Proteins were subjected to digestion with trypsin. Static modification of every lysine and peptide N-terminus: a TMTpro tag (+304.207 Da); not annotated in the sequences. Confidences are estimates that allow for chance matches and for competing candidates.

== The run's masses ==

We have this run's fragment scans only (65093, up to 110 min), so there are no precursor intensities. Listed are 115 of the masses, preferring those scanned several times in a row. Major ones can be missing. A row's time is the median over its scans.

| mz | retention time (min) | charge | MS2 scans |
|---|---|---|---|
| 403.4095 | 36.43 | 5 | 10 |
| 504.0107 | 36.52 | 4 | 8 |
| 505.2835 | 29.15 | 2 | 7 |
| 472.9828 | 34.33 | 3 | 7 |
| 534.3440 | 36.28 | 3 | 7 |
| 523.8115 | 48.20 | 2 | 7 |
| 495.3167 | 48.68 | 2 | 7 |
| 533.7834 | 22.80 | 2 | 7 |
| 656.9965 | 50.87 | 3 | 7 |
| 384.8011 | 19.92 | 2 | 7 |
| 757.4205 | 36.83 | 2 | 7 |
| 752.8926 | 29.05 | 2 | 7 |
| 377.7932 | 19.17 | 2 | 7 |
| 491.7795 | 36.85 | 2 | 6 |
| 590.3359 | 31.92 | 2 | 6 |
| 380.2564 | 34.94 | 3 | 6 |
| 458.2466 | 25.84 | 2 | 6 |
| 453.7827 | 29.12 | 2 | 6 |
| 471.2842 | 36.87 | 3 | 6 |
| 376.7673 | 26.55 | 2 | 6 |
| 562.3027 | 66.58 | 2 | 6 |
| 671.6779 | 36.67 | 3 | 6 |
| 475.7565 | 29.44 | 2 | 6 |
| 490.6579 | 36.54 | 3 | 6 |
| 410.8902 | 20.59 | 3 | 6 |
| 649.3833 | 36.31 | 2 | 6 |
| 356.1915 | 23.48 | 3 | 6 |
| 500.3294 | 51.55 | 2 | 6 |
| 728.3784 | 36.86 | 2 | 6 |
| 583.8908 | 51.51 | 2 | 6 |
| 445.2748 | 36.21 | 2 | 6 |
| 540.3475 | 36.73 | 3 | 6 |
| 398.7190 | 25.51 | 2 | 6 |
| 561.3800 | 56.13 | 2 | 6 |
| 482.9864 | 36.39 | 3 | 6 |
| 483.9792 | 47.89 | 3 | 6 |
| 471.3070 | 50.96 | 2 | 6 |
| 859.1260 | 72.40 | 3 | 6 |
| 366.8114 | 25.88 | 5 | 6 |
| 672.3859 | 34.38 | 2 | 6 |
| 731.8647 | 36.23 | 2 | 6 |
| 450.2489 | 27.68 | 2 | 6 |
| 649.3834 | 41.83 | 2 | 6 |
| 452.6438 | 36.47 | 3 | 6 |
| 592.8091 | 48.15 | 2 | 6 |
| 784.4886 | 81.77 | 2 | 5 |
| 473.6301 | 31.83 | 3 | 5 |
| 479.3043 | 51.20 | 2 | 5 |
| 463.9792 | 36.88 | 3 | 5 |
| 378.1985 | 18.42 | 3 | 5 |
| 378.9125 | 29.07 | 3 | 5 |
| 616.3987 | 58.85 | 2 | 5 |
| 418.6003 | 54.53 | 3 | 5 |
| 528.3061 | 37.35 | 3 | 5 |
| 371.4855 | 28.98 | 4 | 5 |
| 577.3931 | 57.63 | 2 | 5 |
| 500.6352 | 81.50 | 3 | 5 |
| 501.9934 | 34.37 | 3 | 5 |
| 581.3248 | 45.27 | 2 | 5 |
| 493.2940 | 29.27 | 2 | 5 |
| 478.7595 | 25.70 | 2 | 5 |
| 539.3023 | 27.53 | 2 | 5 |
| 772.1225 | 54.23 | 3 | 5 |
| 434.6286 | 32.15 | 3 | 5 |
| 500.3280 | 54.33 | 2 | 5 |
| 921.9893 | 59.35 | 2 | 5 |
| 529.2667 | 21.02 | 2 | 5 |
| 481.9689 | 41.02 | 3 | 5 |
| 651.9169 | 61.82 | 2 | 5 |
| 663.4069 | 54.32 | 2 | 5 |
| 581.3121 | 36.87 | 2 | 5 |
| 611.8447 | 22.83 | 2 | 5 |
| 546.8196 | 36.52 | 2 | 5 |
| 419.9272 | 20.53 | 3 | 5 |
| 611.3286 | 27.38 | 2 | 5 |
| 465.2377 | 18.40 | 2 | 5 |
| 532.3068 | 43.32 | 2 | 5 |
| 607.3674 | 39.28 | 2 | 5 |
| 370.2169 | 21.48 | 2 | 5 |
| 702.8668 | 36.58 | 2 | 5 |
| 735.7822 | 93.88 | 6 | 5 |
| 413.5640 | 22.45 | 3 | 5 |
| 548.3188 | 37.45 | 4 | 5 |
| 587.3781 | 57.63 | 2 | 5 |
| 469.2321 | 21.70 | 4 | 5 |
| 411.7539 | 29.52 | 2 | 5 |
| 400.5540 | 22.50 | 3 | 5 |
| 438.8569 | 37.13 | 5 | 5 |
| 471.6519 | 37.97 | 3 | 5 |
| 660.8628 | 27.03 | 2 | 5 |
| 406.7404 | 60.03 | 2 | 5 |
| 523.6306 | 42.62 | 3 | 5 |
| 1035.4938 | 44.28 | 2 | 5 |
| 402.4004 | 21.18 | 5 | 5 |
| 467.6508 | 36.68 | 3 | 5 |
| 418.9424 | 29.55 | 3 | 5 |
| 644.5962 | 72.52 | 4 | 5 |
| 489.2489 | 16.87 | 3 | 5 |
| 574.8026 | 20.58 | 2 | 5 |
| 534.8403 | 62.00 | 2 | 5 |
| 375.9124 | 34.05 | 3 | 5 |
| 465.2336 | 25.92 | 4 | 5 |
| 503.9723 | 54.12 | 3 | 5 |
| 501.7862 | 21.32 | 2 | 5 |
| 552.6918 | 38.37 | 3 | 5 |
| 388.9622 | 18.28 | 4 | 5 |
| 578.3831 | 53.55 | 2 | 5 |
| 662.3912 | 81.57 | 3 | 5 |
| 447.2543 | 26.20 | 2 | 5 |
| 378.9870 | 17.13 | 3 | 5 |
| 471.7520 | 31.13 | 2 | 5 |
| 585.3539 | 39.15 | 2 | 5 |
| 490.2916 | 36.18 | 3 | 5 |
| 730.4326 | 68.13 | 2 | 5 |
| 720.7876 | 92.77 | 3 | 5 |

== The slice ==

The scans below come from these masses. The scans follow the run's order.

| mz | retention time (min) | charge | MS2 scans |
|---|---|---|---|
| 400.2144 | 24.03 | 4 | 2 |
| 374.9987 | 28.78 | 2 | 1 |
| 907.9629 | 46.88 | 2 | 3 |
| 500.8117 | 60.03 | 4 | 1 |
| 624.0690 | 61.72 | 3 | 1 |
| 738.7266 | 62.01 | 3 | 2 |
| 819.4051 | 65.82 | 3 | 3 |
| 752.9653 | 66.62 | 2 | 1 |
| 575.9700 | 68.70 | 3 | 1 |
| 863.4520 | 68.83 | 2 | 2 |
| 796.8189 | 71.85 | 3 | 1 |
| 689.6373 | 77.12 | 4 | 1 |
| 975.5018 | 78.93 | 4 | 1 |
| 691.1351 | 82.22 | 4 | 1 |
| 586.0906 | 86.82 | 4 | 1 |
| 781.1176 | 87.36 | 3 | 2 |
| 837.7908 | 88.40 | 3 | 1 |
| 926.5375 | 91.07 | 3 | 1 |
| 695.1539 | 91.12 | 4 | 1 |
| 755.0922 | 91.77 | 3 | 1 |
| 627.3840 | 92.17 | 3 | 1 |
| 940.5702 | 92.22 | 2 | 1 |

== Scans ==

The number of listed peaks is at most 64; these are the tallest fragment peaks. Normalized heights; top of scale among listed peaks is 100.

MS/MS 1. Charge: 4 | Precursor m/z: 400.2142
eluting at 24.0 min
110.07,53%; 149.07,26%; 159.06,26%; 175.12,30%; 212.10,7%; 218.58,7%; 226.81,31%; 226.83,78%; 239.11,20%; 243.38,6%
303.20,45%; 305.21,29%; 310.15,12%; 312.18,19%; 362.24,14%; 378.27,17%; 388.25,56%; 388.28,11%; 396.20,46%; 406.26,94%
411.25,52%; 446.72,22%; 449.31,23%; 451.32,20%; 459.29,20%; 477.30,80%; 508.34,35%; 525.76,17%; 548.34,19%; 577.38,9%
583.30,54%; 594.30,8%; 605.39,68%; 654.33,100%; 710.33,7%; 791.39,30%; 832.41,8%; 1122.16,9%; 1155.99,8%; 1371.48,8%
Putative peptide: TAASATHAGDVHR
Chance of being right: 0.99
Annotation:
654.33	y6
406.26	b1
477.30	b2
583.30	y5
110.07	immonium H
411.25	y3
396.20	y7^2+
175.12	y1
791.39	y7
305.21	cleaved tag
449.31	a2
446.72	y8^2+
239.11	internal TH
459.29	b2-H2O
548.34	b3
312.18	y2
378.27	a1
525.76	y10^2+
310.15	internal ATH
594.30	b10^2+

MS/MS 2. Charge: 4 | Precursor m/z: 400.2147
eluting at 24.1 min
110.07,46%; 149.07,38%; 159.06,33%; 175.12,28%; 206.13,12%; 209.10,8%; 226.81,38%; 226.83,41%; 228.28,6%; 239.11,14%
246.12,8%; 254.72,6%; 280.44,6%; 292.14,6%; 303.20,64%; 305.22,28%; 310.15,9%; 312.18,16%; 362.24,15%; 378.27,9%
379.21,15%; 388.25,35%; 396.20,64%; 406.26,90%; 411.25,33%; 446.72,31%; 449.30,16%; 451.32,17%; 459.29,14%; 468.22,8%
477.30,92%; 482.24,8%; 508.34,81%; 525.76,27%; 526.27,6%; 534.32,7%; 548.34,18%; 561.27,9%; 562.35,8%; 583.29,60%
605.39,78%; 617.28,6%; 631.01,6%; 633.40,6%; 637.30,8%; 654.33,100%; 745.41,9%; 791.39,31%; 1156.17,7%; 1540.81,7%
Same precursor as scan 1 and at about the same time. Recurring here: scan 1's y2, y3, y5, y6, y7, y7^2+, y8^2+ and y10^2+.
Putative peptide: TAASATHAGDVHR
Chance of being right: 0.99
Annotation:
654.33	y6
477.30	b2
406.26	b1
396.20	y7^2+
583.29	y5
110.07	immonium H
411.25	y3
791.39	y7
446.72	y8^2+
305.22	cleaved tag
175.12	y1
525.76	y10^2+
548.34	b3
312.18	y2
449.30	a2
239.11	internal TH
459.29	b2-H2O
206.13	y3^2+
378.27	a1
310.15	internal ATH
561.27	y11^2+
482.24	y9^2+
209.10	internal HA
637.30	y6-NH3
292.14	internal ATH-H2O
526.27	y4

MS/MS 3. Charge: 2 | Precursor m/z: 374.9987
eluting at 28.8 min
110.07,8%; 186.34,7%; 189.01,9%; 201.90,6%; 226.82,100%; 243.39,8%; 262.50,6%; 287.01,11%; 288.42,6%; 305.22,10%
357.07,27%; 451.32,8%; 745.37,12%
Putative peptide: unassigned

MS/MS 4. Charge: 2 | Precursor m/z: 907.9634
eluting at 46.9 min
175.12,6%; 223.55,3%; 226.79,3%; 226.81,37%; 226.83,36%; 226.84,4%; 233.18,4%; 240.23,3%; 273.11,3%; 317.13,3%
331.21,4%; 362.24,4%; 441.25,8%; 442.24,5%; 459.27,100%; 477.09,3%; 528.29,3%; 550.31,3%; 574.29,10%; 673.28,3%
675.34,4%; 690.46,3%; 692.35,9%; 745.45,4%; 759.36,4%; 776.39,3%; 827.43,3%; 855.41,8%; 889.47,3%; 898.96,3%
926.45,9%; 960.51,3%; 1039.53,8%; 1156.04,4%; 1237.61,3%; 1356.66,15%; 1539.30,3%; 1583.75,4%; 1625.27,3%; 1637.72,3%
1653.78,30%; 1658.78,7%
Putative peptide: GSENYALTTN(+0.98)QGVR
Chance of being right: 0.99
Annotation:
459.27	y4
1356.66	b10
574.29	y5
692.35	b4
926.45	b6
441.25	y4-H2O
855.41	b5
1039.53	b7
175.12	y1
442.24	y4-NH3
362.24	b1
675.34	y6
759.36	y7-NH3
331.21	y3
960.51	y9
776.39	y7
1237.61	y11
898.96	parent-H2O^2+
550.31	a3
889.47	y8

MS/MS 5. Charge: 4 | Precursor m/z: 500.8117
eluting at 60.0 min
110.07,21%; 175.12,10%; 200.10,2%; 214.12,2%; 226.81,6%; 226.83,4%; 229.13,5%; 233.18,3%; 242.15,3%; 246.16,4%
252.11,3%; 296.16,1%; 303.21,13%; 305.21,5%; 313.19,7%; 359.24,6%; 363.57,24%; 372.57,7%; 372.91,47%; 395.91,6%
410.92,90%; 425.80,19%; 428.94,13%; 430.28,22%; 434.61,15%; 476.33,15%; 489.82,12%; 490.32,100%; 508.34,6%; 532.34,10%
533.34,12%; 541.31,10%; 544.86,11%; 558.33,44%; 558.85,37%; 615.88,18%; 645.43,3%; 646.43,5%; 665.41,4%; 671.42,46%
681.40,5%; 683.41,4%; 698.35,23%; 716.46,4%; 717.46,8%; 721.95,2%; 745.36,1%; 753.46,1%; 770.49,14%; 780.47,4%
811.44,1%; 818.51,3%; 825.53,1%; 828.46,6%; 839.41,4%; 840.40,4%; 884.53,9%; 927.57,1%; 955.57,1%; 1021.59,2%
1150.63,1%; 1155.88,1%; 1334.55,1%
Putative peptide: LKEHNVLQAIAR
Chance of being right: 0.99
Annotation:
490.32	b3^2+
410.92	b5^3+
372.91	b4^3+
671.42	y6
558.33	y5
558.85	b4^2+
430.28	y4
110.07	immonium H
425.80	b2^2+
615.88	b5^2+
770.49	y7
175.12	y1
541.31	y5-NH3
884.53	y8
313.19	internal LQA
359.24	y3
305.21	cleaved tag
229.13	y2-NH3
665.41	b6^2+
246.16	y2
242.15	internal LQ
252.11	internal HN
200.10	internal QA
1021.59	y9
721.95	b7^2+
214.12	internal NV
753.46	y7-NH3
1150.63	y10

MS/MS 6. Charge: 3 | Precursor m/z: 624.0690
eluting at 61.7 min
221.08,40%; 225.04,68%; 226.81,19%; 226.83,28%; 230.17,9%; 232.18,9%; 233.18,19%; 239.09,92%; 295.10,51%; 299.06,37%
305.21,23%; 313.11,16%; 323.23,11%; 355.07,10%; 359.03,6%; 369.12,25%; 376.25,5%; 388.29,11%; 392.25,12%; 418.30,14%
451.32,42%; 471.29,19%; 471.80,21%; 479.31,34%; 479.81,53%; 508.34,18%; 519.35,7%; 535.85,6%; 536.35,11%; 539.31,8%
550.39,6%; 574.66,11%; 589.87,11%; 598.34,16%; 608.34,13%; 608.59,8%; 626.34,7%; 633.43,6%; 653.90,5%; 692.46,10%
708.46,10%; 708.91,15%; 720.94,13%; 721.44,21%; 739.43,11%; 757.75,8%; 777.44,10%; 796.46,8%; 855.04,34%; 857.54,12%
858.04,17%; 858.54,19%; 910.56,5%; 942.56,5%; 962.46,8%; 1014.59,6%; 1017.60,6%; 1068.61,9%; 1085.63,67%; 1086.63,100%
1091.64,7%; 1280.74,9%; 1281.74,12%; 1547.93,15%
Putative peptide: LNKVDQLK
Chance of being right: 0.90
Annotation:
451.32	y1
305.21	cleaved tag
418.30	b1
589.87	b5^2+
692.46	y3
653.90	b6^2+

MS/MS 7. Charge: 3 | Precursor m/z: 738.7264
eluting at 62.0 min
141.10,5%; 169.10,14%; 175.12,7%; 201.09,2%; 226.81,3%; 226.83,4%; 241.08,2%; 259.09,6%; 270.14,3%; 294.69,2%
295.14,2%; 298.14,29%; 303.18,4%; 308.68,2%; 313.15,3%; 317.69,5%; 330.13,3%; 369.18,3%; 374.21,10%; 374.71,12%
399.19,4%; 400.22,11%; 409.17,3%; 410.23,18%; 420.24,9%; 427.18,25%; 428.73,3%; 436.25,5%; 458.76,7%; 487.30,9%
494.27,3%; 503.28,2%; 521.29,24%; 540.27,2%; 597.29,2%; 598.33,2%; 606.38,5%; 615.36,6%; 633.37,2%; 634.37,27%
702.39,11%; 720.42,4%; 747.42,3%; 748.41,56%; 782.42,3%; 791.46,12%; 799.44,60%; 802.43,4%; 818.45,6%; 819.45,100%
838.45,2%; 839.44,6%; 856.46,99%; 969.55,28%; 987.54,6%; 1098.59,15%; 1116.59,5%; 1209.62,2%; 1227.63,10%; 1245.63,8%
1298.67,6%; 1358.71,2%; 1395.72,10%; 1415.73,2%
Putative peptide: DTINAPAEELGPSQLAQR
Chance of being right: 0.99
Annotation:
819.45	b5
856.46	y8
799.44	y7
748.41	b4
298.14	internal PAE
969.55	y9
634.37	b3
427.18	internal PAEE
521.29	b2
1098.59	y10
169.10	internal AP
791.46	a5
702.39	y6
400.22	y7^2+
374.21	y3
1227.63	y11
1395.72	y13
487.30	y4
420.24	b1
1245.63	b9
175.12	y1
615.36	y5
259.09	internal EE
1298.67	y12
987.54	b7
839.44	y8-NH3
606.38	a3
1116.59	b8
141.10	internal AP-CO
720.42	a4
802.43	b5-NH3
303.18	y2
428.73	y8^2+
330.13	internal AEE
313.15	internal PSQ
369.18	internal APAE
782.42	y7-NH3
295.14	internal PSQ-H2O
1209.62	y11-H2O
241.08	internal EE-H2O
503.28	b2-H2O
540.27	internal PAEEL
1415.73	b11
838.45	y8-H2O
597.29	internal PAEELG
1358.71	b10
201.09	internal AE
598.33	y5-NH3

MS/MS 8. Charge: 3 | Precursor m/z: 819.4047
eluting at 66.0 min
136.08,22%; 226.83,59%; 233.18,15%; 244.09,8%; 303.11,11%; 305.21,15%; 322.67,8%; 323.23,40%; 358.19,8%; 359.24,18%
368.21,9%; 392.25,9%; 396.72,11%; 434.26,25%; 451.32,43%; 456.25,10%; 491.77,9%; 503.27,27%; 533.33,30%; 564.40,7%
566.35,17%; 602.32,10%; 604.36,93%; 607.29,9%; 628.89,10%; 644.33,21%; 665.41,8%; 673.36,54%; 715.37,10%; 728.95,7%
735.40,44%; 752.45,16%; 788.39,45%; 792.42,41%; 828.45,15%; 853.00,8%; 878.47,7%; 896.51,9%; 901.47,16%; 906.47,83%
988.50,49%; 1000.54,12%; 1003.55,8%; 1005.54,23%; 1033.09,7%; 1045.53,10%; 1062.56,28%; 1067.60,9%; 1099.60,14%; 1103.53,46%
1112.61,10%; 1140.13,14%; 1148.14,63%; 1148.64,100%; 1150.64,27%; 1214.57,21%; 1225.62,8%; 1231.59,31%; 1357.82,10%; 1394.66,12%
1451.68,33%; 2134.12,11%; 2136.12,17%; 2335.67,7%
Putative peptide: EVAMGNVGYQDSLDANEAIR
Chance of being right: 0.99
Annotation:
604.36	b3
906.47	b6
673.36	y6
988.50	y9
1103.53	y10
788.39	y7
735.40	b4
792.42	b5
1451.68	y13
1231.59	y11
533.33	b2
1062.56	b8
434.26	b1
1005.54	b7
136.08	immonium Y
1214.57	y11-NH3
359.24	y3
901.47	y8
305.21	cleaved tag
1394.66	y12
303.11	internal MGN
1045.53	b8-NH3
602.32	y5
607.29	y11-H2O^2+
244.09	internal QD
1225.62	b9
878.47	a6

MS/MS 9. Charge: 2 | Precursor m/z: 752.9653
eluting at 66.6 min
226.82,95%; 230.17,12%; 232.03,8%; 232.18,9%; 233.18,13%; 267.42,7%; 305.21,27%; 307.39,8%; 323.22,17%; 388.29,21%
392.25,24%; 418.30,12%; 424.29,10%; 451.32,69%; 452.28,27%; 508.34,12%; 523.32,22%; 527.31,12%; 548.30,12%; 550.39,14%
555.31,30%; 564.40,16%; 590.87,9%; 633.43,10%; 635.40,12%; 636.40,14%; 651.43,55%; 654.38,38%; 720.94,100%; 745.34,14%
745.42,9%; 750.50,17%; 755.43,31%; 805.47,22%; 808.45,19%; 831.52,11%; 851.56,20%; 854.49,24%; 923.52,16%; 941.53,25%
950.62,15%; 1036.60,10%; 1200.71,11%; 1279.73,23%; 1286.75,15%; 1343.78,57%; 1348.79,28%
Putative peptide: SYVTVSLK
Chance of being right: 0.99
Annotation:
451.32	y1
651.43	y3
654.38	b3
755.43	b4
555.31	b2
305.21	cleaved tag
941.53	b6
392.25	b1
854.49	b5
851.56	y5
750.50	y4
923.52	b6-H2O
564.40	y2
950.62	y6
527.31	a2
633.43	y3-H2O
1036.60	b7-H2O

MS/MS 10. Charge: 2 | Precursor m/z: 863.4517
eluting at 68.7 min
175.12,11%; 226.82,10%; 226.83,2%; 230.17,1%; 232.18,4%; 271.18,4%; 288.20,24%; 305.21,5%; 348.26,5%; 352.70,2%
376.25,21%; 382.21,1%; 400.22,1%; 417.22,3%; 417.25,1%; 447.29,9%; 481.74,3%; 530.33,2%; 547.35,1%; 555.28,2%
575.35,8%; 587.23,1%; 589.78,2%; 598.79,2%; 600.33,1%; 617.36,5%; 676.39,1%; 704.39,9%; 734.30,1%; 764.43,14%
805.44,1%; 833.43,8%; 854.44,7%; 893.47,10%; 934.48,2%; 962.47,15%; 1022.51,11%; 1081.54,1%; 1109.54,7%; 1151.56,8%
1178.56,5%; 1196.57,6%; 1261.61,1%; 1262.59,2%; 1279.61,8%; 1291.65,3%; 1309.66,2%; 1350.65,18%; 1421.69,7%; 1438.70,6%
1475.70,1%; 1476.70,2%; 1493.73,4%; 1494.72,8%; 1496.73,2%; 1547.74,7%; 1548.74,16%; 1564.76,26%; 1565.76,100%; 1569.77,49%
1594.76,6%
Putative peptide: AAQEEEFSLELR
Chance of being right: 0.99
Annotation:
288.20	y2
376.25	b1
1350.65	y11
962.47	b6
764.43	y6
175.12	y1
1022.51	y8
893.47	y7
704.39	b4
447.29	b2
1151.56	y9
575.35	b3
1279.61	y10
833.43	b5
1421.69	b10-NH3
854.44	parent-H2O^2+
1109.54	b7
1196.57	b8
1438.70	b10
348.26	a1
1178.56	b8-H2O
305.21	cleaved tag
617.36	y5
271.18	y2-NH3
1291.65	b9-H2O
530.33	y4
1262.59	y10-NH3
1309.66	b9
934.48	a6
1081.54	a7
676.39	a4
400.22	y3-NH3
547.35	a3
1261.61	y10-H2O
600.33	y5-NH3
805.44	a5
417.25	y3

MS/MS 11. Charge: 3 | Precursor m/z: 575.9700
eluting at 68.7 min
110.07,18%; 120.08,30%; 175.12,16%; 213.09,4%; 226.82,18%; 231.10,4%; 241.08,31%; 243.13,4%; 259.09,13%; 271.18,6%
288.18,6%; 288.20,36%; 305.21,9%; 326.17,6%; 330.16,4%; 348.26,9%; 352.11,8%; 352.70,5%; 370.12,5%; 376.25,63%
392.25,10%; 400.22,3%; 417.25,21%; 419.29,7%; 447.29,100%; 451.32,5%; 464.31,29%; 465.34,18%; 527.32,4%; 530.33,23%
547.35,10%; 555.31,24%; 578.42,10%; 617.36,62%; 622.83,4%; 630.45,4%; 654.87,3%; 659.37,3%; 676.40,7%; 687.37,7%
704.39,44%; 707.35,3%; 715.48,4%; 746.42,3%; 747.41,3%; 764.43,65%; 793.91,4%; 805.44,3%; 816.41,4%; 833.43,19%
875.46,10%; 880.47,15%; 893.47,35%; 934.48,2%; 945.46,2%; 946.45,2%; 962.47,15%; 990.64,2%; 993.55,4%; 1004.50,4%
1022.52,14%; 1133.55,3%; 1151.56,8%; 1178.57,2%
Same neutral mass as scan 10, in a different charge state and at about the same time. Shared peaks include that scan's y2, y3, y4, y5, y6, y7, y8 and y9.
Putative peptide: AAQEEEFSLELR
Chance of being right: 0.99
Annotation:
447.29	b2
764.43	y6
376.25	b1
617.36	y5
704.39	b4
288.20	y2
893.47	y7
241.08	internal EE-H2O
120.08	immonium F
530.33	y4
417.25	y3
833.43	b5
175.12	y1
962.47	b6
1022.52	y8
259.09	internal EE
547.35	a3
875.46	y7-H2O
348.26	a1
305.21	cleaved tag
1151.56	y9
419.29	a2
687.37	b4-NH3
676.40	a4
271.18	y2-NH3
243.13	internal LE
1004.50	y8-H2O
231.10	internal EE-CO
816.41	b5-NH3
805.44	a5
1133.55	y9-H2O
400.22	y3-NH3
746.42	y6-H2O
934.48	a6
946.45	b6-NH3 isotope
945.46	b6-NH3
1178.57	b8-H2O

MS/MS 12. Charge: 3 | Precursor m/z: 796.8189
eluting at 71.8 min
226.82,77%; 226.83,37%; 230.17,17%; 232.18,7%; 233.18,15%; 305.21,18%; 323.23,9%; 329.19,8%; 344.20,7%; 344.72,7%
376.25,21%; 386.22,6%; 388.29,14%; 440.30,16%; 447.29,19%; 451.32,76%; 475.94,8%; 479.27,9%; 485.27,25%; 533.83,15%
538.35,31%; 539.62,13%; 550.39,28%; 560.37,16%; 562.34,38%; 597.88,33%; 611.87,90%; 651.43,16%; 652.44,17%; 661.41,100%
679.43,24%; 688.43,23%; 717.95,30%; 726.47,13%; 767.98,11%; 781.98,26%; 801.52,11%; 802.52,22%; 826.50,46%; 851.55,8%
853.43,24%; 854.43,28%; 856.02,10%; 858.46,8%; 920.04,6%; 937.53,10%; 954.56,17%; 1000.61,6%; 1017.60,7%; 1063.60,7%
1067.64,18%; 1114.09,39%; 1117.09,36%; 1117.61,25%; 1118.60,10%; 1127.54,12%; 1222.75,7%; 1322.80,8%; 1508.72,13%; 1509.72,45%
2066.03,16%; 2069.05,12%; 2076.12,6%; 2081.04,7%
Putative peptide: KNAGSGVVLQFEVK
Chance of being right: 0.99
Annotation:
661.41	b8^2+
611.87	b7^2+
451.32	y1
826.50	y4
562.34	b6^2+
717.95	b9^2+
550.39	y2
781.98	b10^2+
679.43	y3
1067.64	y6
305.21	cleaved tag
954.56	y5
533.83	b5^2+
937.53	y5-NH3
1322.80	y9
851.55	b2
1222.75	b7
920.04	b12^2+

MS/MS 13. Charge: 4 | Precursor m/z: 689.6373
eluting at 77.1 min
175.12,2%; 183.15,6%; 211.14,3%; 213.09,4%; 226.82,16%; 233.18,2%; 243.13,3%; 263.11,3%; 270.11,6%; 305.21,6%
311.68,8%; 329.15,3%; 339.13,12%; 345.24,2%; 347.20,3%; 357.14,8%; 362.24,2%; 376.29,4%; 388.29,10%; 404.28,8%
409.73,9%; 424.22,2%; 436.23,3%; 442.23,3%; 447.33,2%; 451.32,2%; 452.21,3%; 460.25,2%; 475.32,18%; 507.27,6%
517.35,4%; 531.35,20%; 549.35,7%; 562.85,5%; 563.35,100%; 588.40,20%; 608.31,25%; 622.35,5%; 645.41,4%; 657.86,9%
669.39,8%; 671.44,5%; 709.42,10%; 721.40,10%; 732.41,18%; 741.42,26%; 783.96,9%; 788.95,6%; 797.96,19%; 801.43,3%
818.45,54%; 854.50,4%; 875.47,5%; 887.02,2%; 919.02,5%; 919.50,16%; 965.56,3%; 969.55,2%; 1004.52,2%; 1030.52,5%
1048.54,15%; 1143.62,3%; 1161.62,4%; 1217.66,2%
Putative peptide: GLM(+15.99)AKPDGSIIETPITANFR
Chance of being right: 0.99
Annotation:
563.35	b5^2+
818.45	y7
741.42	b9^2+
608.31	y5
797.96	b10^2+
475.32	b2
732.41	b9-H2O^2+
919.50	y8
1048.54	y9
721.40	y6
409.73	y7^2+
357.14	internal PDGS
669.39	b7^2+
507.27	y4
305.21	cleaved tag
788.95	b10-H2O^2+
183.15	internal PI-CO
270.11	internal PDG
622.35	b3
1030.52	y9-H2O
919.02	b12^2+
1161.62	y10
854.50	b11^2+
213.09	internal PD
243.13	internal IE
436.23	y3
1143.62	y10-H2O
211.14	internal PI
801.43	y7-NH3
175.12	y1
460.25	y8^2+
447.33	a2
362.24	b1
969.55	b13^2+

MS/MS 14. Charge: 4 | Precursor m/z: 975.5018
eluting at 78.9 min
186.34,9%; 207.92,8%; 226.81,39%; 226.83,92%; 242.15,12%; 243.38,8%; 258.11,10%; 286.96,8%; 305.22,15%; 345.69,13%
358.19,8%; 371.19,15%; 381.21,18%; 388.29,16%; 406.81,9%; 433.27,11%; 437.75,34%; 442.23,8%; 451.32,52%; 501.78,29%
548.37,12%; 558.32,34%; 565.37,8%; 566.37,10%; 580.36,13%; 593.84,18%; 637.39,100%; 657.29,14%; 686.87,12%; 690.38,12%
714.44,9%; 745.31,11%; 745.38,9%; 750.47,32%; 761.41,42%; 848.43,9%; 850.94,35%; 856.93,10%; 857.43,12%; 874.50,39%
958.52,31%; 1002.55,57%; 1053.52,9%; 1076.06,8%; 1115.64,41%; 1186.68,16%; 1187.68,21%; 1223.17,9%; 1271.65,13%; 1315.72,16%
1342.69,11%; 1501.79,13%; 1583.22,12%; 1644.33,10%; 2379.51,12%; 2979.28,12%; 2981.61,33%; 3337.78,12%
Putative peptide: QQEALQIAEGEQAAATAATPATTAGDDSFLGEK
Chance of being right: 0.99
Annotation:
637.39	y3
1002.55	b6
451.32	y1
761.41	b4
1115.64	b7
874.50	b5
750.47	y4
1187.68	b8 isotope
1315.72	b9
1186.68	b8
305.22	cleaved tag
371.19	internal IAEG
1271.65	y9
1501.79	b11
580.36	y2
857.43	y14^2+ isotope
242.15	internal LQ
690.38	b3
1342.69	y10
433.27	b1
258.11	internal QE
856.93	y14^2+
848.43	y14-NH3^2+
442.23	internal QEAL

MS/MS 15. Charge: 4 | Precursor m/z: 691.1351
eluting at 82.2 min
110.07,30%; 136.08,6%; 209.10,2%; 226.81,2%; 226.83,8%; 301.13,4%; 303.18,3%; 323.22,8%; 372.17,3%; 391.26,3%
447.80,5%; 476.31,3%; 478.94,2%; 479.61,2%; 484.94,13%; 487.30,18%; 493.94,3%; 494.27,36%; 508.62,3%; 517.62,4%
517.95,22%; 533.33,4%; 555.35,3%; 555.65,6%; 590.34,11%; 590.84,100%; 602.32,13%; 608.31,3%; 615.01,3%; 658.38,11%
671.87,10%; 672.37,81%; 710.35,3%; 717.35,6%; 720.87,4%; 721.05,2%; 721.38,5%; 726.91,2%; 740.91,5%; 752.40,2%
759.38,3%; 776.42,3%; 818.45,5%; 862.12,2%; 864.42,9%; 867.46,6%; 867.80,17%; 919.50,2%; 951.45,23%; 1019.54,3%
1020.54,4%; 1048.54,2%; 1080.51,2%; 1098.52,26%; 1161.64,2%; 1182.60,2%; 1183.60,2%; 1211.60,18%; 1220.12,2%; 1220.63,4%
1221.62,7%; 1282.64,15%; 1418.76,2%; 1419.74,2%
Putative peptide: GLMAKPDGSIIETPITANFR + a sodium ion in place of a proton (+21.982 Da) (site open)
Chance of being right: 0.40
Annotation:
672.37	b7^2+
818.45	y7
608.31	y5
555.35	b5^2+
919.50	y8
1048.54	y9
1418.76	y13
1161.64	y10

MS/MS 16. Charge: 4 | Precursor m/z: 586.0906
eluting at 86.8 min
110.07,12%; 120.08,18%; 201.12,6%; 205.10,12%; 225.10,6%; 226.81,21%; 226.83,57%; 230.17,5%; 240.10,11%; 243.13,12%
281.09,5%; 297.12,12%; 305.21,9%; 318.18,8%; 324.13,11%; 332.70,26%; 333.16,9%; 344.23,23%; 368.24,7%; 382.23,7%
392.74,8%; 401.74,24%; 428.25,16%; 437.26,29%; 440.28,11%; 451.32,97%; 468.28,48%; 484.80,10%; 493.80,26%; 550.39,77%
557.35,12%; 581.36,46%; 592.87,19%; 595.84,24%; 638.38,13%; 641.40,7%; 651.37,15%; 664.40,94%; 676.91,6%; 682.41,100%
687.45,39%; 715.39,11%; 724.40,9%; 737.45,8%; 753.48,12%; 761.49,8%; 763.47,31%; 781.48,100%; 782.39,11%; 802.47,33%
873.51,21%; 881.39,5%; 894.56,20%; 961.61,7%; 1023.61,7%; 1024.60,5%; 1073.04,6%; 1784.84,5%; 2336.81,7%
Putative peptide: YLTVIEQGFLAN(+0.98)HVK
Chance of being right: 0.99
Annotation:
781.48	b4
682.41	b3
451.32	y1
664.40	b3-H2O
550.39	y2
468.28	b1
581.36	b2
687.45	y3
802.47	y4
763.47	b4-H2O
437.26	y5^2+
493.80	y6^2+
595.84	y8^2+
401.74	y4^2+
344.23	y3^2+
873.51	y5
894.56	b5
120.08	immonium F
651.37	y9-NH3^2+
753.48	a4
243.13	internal IE
205.10	internal GF
110.07	immonium H
324.13	internal AN(+0.98)H
440.28	a1
715.39	y10-H2O^2+
333.16	internal QGF
305.21	cleaved tag
318.18	internal GFL
1023.61	b6
201.12	internal TV

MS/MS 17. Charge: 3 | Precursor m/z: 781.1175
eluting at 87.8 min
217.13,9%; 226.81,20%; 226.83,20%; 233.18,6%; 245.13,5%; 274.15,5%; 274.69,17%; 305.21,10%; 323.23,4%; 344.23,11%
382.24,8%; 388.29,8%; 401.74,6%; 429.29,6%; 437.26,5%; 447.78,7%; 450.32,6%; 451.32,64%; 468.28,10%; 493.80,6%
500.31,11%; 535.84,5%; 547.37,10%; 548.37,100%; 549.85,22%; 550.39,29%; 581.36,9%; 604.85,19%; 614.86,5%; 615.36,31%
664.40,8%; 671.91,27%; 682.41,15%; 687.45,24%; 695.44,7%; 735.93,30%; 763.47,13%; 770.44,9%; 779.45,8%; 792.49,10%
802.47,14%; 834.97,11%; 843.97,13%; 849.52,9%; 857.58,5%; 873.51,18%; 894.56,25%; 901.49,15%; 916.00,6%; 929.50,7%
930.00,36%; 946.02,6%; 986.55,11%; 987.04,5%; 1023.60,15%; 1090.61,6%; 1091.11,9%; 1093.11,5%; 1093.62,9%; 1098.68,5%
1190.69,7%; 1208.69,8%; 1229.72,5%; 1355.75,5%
Same neutral mass as scan 16, in a different charge state. Shared peaks include scan 16's y2, y3, y3^2+, y4, y4^2+, y5, y5^2+ and y6^2+.
Putative peptide: YLTVIEQGFLAN(+0.98)HVK
Chance of being right: 0.99
Annotation:
451.32	y1
550.39	y2
894.56	b5
687.45	y3
873.51	y5
682.41	b3
1023.60	b6
802.47	y4
763.47	b4-H2O
344.23	y3^2+
305.21	cleaved tag
468.28	b1
581.36	b2
1208.69	b8
664.40	b3-H2O
1190.69	y8
401.74	y4^2+
946.02	b14^2+
493.80	y6^2+
437.26	y5^2+
1355.75	b9

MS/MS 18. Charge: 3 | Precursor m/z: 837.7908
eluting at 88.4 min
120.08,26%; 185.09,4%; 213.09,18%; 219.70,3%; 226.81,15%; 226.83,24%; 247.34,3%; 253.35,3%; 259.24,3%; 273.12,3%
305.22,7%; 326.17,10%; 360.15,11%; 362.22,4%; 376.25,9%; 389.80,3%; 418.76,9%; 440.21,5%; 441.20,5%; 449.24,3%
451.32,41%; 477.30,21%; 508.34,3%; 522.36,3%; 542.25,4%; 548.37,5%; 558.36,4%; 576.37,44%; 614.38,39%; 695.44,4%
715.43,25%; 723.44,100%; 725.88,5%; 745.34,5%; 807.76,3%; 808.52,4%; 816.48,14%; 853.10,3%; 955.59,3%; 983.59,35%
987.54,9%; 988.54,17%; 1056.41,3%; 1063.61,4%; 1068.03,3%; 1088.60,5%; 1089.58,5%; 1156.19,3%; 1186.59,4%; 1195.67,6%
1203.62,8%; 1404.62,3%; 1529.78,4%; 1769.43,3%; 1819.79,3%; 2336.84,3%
Putative peptide: ATVFIFPDLN(+0.98)TGNTTYK
Chance of being right: 0.55
Could also be: ATVFIFPDLNTGN(+0.98)TTYK (prob. 0.40)
Too few site-determining ions to place the modification firmly.
Annotation for the first candidate:
723.44	b4
576.37	b3
451.32	y1
614.38	y2
983.59	b6
120.08	immonium F
715.43	y3
477.30	b2
213.09	internal PD
816.48	y4
360.15	internal FPD
326.17	internal PDL
376.25	b1
987.54	y6
1203.62	y8
305.22	cleaved tag
1195.67	b8
1088.60	y7
548.37	a3
441.20	internal PDLN(+0.98)
558.36	b3-H2O
695.44	a4
185.09	internal PD-CO
1186.59	y8-NH3
542.25	internal PDLN(+0.98)T
273.12	internal TGN
955.59	a6

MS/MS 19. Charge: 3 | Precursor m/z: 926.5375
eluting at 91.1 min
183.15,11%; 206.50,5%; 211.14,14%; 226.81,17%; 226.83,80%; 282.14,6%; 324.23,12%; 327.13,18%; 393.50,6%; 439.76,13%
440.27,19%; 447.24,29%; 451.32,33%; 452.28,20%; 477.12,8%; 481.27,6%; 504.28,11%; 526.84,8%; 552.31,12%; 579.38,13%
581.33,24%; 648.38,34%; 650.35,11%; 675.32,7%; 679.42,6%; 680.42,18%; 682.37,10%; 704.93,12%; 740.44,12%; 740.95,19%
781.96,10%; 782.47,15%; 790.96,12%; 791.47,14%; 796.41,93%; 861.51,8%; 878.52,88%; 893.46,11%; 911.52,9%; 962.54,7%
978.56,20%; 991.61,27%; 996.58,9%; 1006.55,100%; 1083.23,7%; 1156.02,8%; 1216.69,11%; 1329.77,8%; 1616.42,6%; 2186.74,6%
Putative peptide: FETNPLPLLQESILPTTQK
Chance of being right: 0.99
Annotation:
1006.55	b6
796.41	b4
878.52	y5
451.32	y1
991.61	y6
581.33	b2
978.56	a6
452.28	b1
680.42	y3
211.14	internal PL
439.76	y5^2+
579.38	y2
324.23	internal LPL
183.15	internal PL-CO
1216.69	b8
893.46	b5
682.37	b3
861.51	y5-NH3
1329.77	b9

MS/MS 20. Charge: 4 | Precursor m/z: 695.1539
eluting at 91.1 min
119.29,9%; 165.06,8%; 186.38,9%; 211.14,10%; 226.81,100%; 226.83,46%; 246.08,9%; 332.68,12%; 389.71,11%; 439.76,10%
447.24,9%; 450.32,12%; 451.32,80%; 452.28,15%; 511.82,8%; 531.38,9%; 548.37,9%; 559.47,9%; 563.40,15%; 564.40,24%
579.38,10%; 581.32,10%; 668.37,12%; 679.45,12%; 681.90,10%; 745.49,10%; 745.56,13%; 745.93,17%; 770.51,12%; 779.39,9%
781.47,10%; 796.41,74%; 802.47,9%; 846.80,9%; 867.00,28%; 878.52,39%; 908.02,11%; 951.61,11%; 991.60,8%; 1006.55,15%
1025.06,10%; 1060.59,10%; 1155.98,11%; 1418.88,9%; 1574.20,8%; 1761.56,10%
The same neutral mass as scan 19, in a different charge state and at about the same time. Shared peaks include scan 19's b2, b4, b6, y1, y2, y5, y5^2+ and y6.
Putative peptide: FETNPLPLLQESILPTTQK
Chance of being right: 0.99
Annotation:
451.32	y1
796.41	b4
878.52	y5
452.28	b1
1006.55	b6
781.47	y4
581.32	b2
439.76	y5^2+
579.38	y2
779.39	b4-NH3
991.60	y6

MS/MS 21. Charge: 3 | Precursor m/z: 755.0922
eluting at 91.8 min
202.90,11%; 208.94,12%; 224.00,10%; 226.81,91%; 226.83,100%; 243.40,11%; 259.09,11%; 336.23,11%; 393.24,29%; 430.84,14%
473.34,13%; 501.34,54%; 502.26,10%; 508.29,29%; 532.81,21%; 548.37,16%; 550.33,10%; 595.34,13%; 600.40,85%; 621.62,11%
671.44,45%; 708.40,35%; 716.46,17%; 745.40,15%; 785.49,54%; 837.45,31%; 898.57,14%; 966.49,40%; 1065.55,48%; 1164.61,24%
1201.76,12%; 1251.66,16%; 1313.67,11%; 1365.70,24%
Putative peptide: PVVANLNSVVEESLGLYR
Chance of being right: 0.99
Annotation:
600.40	b3
501.34	b2
785.49	b5
1065.55	y9
671.44	b4
966.49	y8
708.40	y6
837.45	y7
508.29	y4
1365.70	y12
1164.61	y10
1251.66	y11
898.57	b6
473.34	a2
259.09	internal EE

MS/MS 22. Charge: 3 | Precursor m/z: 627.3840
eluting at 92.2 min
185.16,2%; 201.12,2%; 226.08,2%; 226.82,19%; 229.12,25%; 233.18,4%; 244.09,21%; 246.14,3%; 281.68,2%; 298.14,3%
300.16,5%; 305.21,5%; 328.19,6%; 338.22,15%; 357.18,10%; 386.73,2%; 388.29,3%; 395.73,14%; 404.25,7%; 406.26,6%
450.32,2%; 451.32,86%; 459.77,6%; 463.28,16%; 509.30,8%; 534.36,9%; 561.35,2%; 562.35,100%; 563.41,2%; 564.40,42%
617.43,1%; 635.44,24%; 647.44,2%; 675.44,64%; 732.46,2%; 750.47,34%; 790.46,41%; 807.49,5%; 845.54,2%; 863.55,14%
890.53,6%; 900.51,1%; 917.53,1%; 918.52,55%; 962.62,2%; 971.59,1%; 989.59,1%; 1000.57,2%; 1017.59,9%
Putative peptide: TGVLDQVLDALK
Chance of being right: 0.99
Annotation:
562.35	b3
451.32	y1
675.44	b4
918.52	b6
564.40	y2
790.46	b5
750.47	y4
229.12	internal LD
635.44	y3
244.09	internal DQ
463.28	b2
863.55	y5
357.18	internal LDQ
1017.59	b7
534.36	a3
406.26	b1
328.19	internal VLD
890.53	a6
300.16	internal LDA
305.21	cleaved tag
201.12	internal LD-CO
732.46	y4-H2O
845.54	y5-H2O
962.62	y6
647.44	a4
617.43	y3-H2O
989.59	a7
900.51	b6-H2O

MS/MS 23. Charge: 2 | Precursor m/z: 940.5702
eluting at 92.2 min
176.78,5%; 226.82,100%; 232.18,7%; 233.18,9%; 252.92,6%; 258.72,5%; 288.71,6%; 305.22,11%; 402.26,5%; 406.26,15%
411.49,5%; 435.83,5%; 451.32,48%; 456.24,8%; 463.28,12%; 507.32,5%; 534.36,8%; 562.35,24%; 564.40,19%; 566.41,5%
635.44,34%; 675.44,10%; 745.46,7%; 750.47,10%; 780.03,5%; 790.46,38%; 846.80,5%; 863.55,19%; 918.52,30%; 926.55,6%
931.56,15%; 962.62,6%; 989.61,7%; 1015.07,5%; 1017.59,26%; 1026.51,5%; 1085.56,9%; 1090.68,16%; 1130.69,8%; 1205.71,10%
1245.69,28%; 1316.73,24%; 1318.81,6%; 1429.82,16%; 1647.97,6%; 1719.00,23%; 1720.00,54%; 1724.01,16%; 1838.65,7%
The same neutral mass as scan 22, in a different charge state and at about the same time. The peaks in common include scan 22's b6, b7, y1, y2, y3, y4, y5 and y6.
Putative peptide: TGVLDQVLDALK
Chance of being right: 0.99
Annotation:
451.32	y1
790.46	b5
635.44	y3
918.52	b6
1245.69	b9
1017.59	b7
562.35	b3
1316.73	b10
564.40	y2
863.55	y5
1429.82	b11
1090.68	y7
406.26	b1
931.56	parent-H2O^2+
463.28	b2
305.22	cleaved tag
675.44	b4
1205.71	y8
750.47	y4
534.36	a3
456.24	internal VLDQ
1130.69	b8
962.62	y6
1318.81	y9

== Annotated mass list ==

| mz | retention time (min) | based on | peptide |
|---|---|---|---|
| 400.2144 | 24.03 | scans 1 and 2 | TAASATHAGDVHR |
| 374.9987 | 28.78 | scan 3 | unknown |
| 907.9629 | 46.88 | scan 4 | GSENYALTTN(+0.98)QGVR |
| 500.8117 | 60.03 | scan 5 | LKEHNVLQAIAR |
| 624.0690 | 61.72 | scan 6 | LNKVDQLK |
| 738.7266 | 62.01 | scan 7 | DTINAPAEELGPSQLAQR |
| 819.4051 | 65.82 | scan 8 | EVAMGNVGYQDSLDANEAIR |
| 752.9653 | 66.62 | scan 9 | SYVTVSLK |
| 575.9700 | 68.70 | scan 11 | AAQEEEFSLELR |
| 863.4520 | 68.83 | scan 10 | AAQEEEFSLELR |
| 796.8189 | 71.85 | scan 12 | KNAGSGVVLQFEVK |
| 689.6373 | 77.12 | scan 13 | GLM(+15.99)AKPDGSIIETPITANFR |
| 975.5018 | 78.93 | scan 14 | QQEALQIAEGEQAAATAATPATTAGDDSFLGEK |
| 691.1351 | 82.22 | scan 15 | GLMAKPDGSIIETPITANFR with a sodium ion in place of a proton (+21.982 Da) (unlocalised) (only a guess) |
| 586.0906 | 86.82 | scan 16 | YLTVIEQGFLAN(+0.98)HVK |
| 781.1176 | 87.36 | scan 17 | YLTVIEQGFLAN(+0.98)HVK |
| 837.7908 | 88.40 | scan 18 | ATVFIFPDLN(+0.98)TGNTTYK (site uncertain) |
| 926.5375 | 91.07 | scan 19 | FETNPLPLLQESILPTTQK |
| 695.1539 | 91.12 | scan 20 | FETNPLPLLQESILPTTQK |
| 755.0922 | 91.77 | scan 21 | PVVANLNSVVEESLGLYR |
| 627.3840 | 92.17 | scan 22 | TGVLDQVLDALK |
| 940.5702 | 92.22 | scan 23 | TGVLDQVLDALK |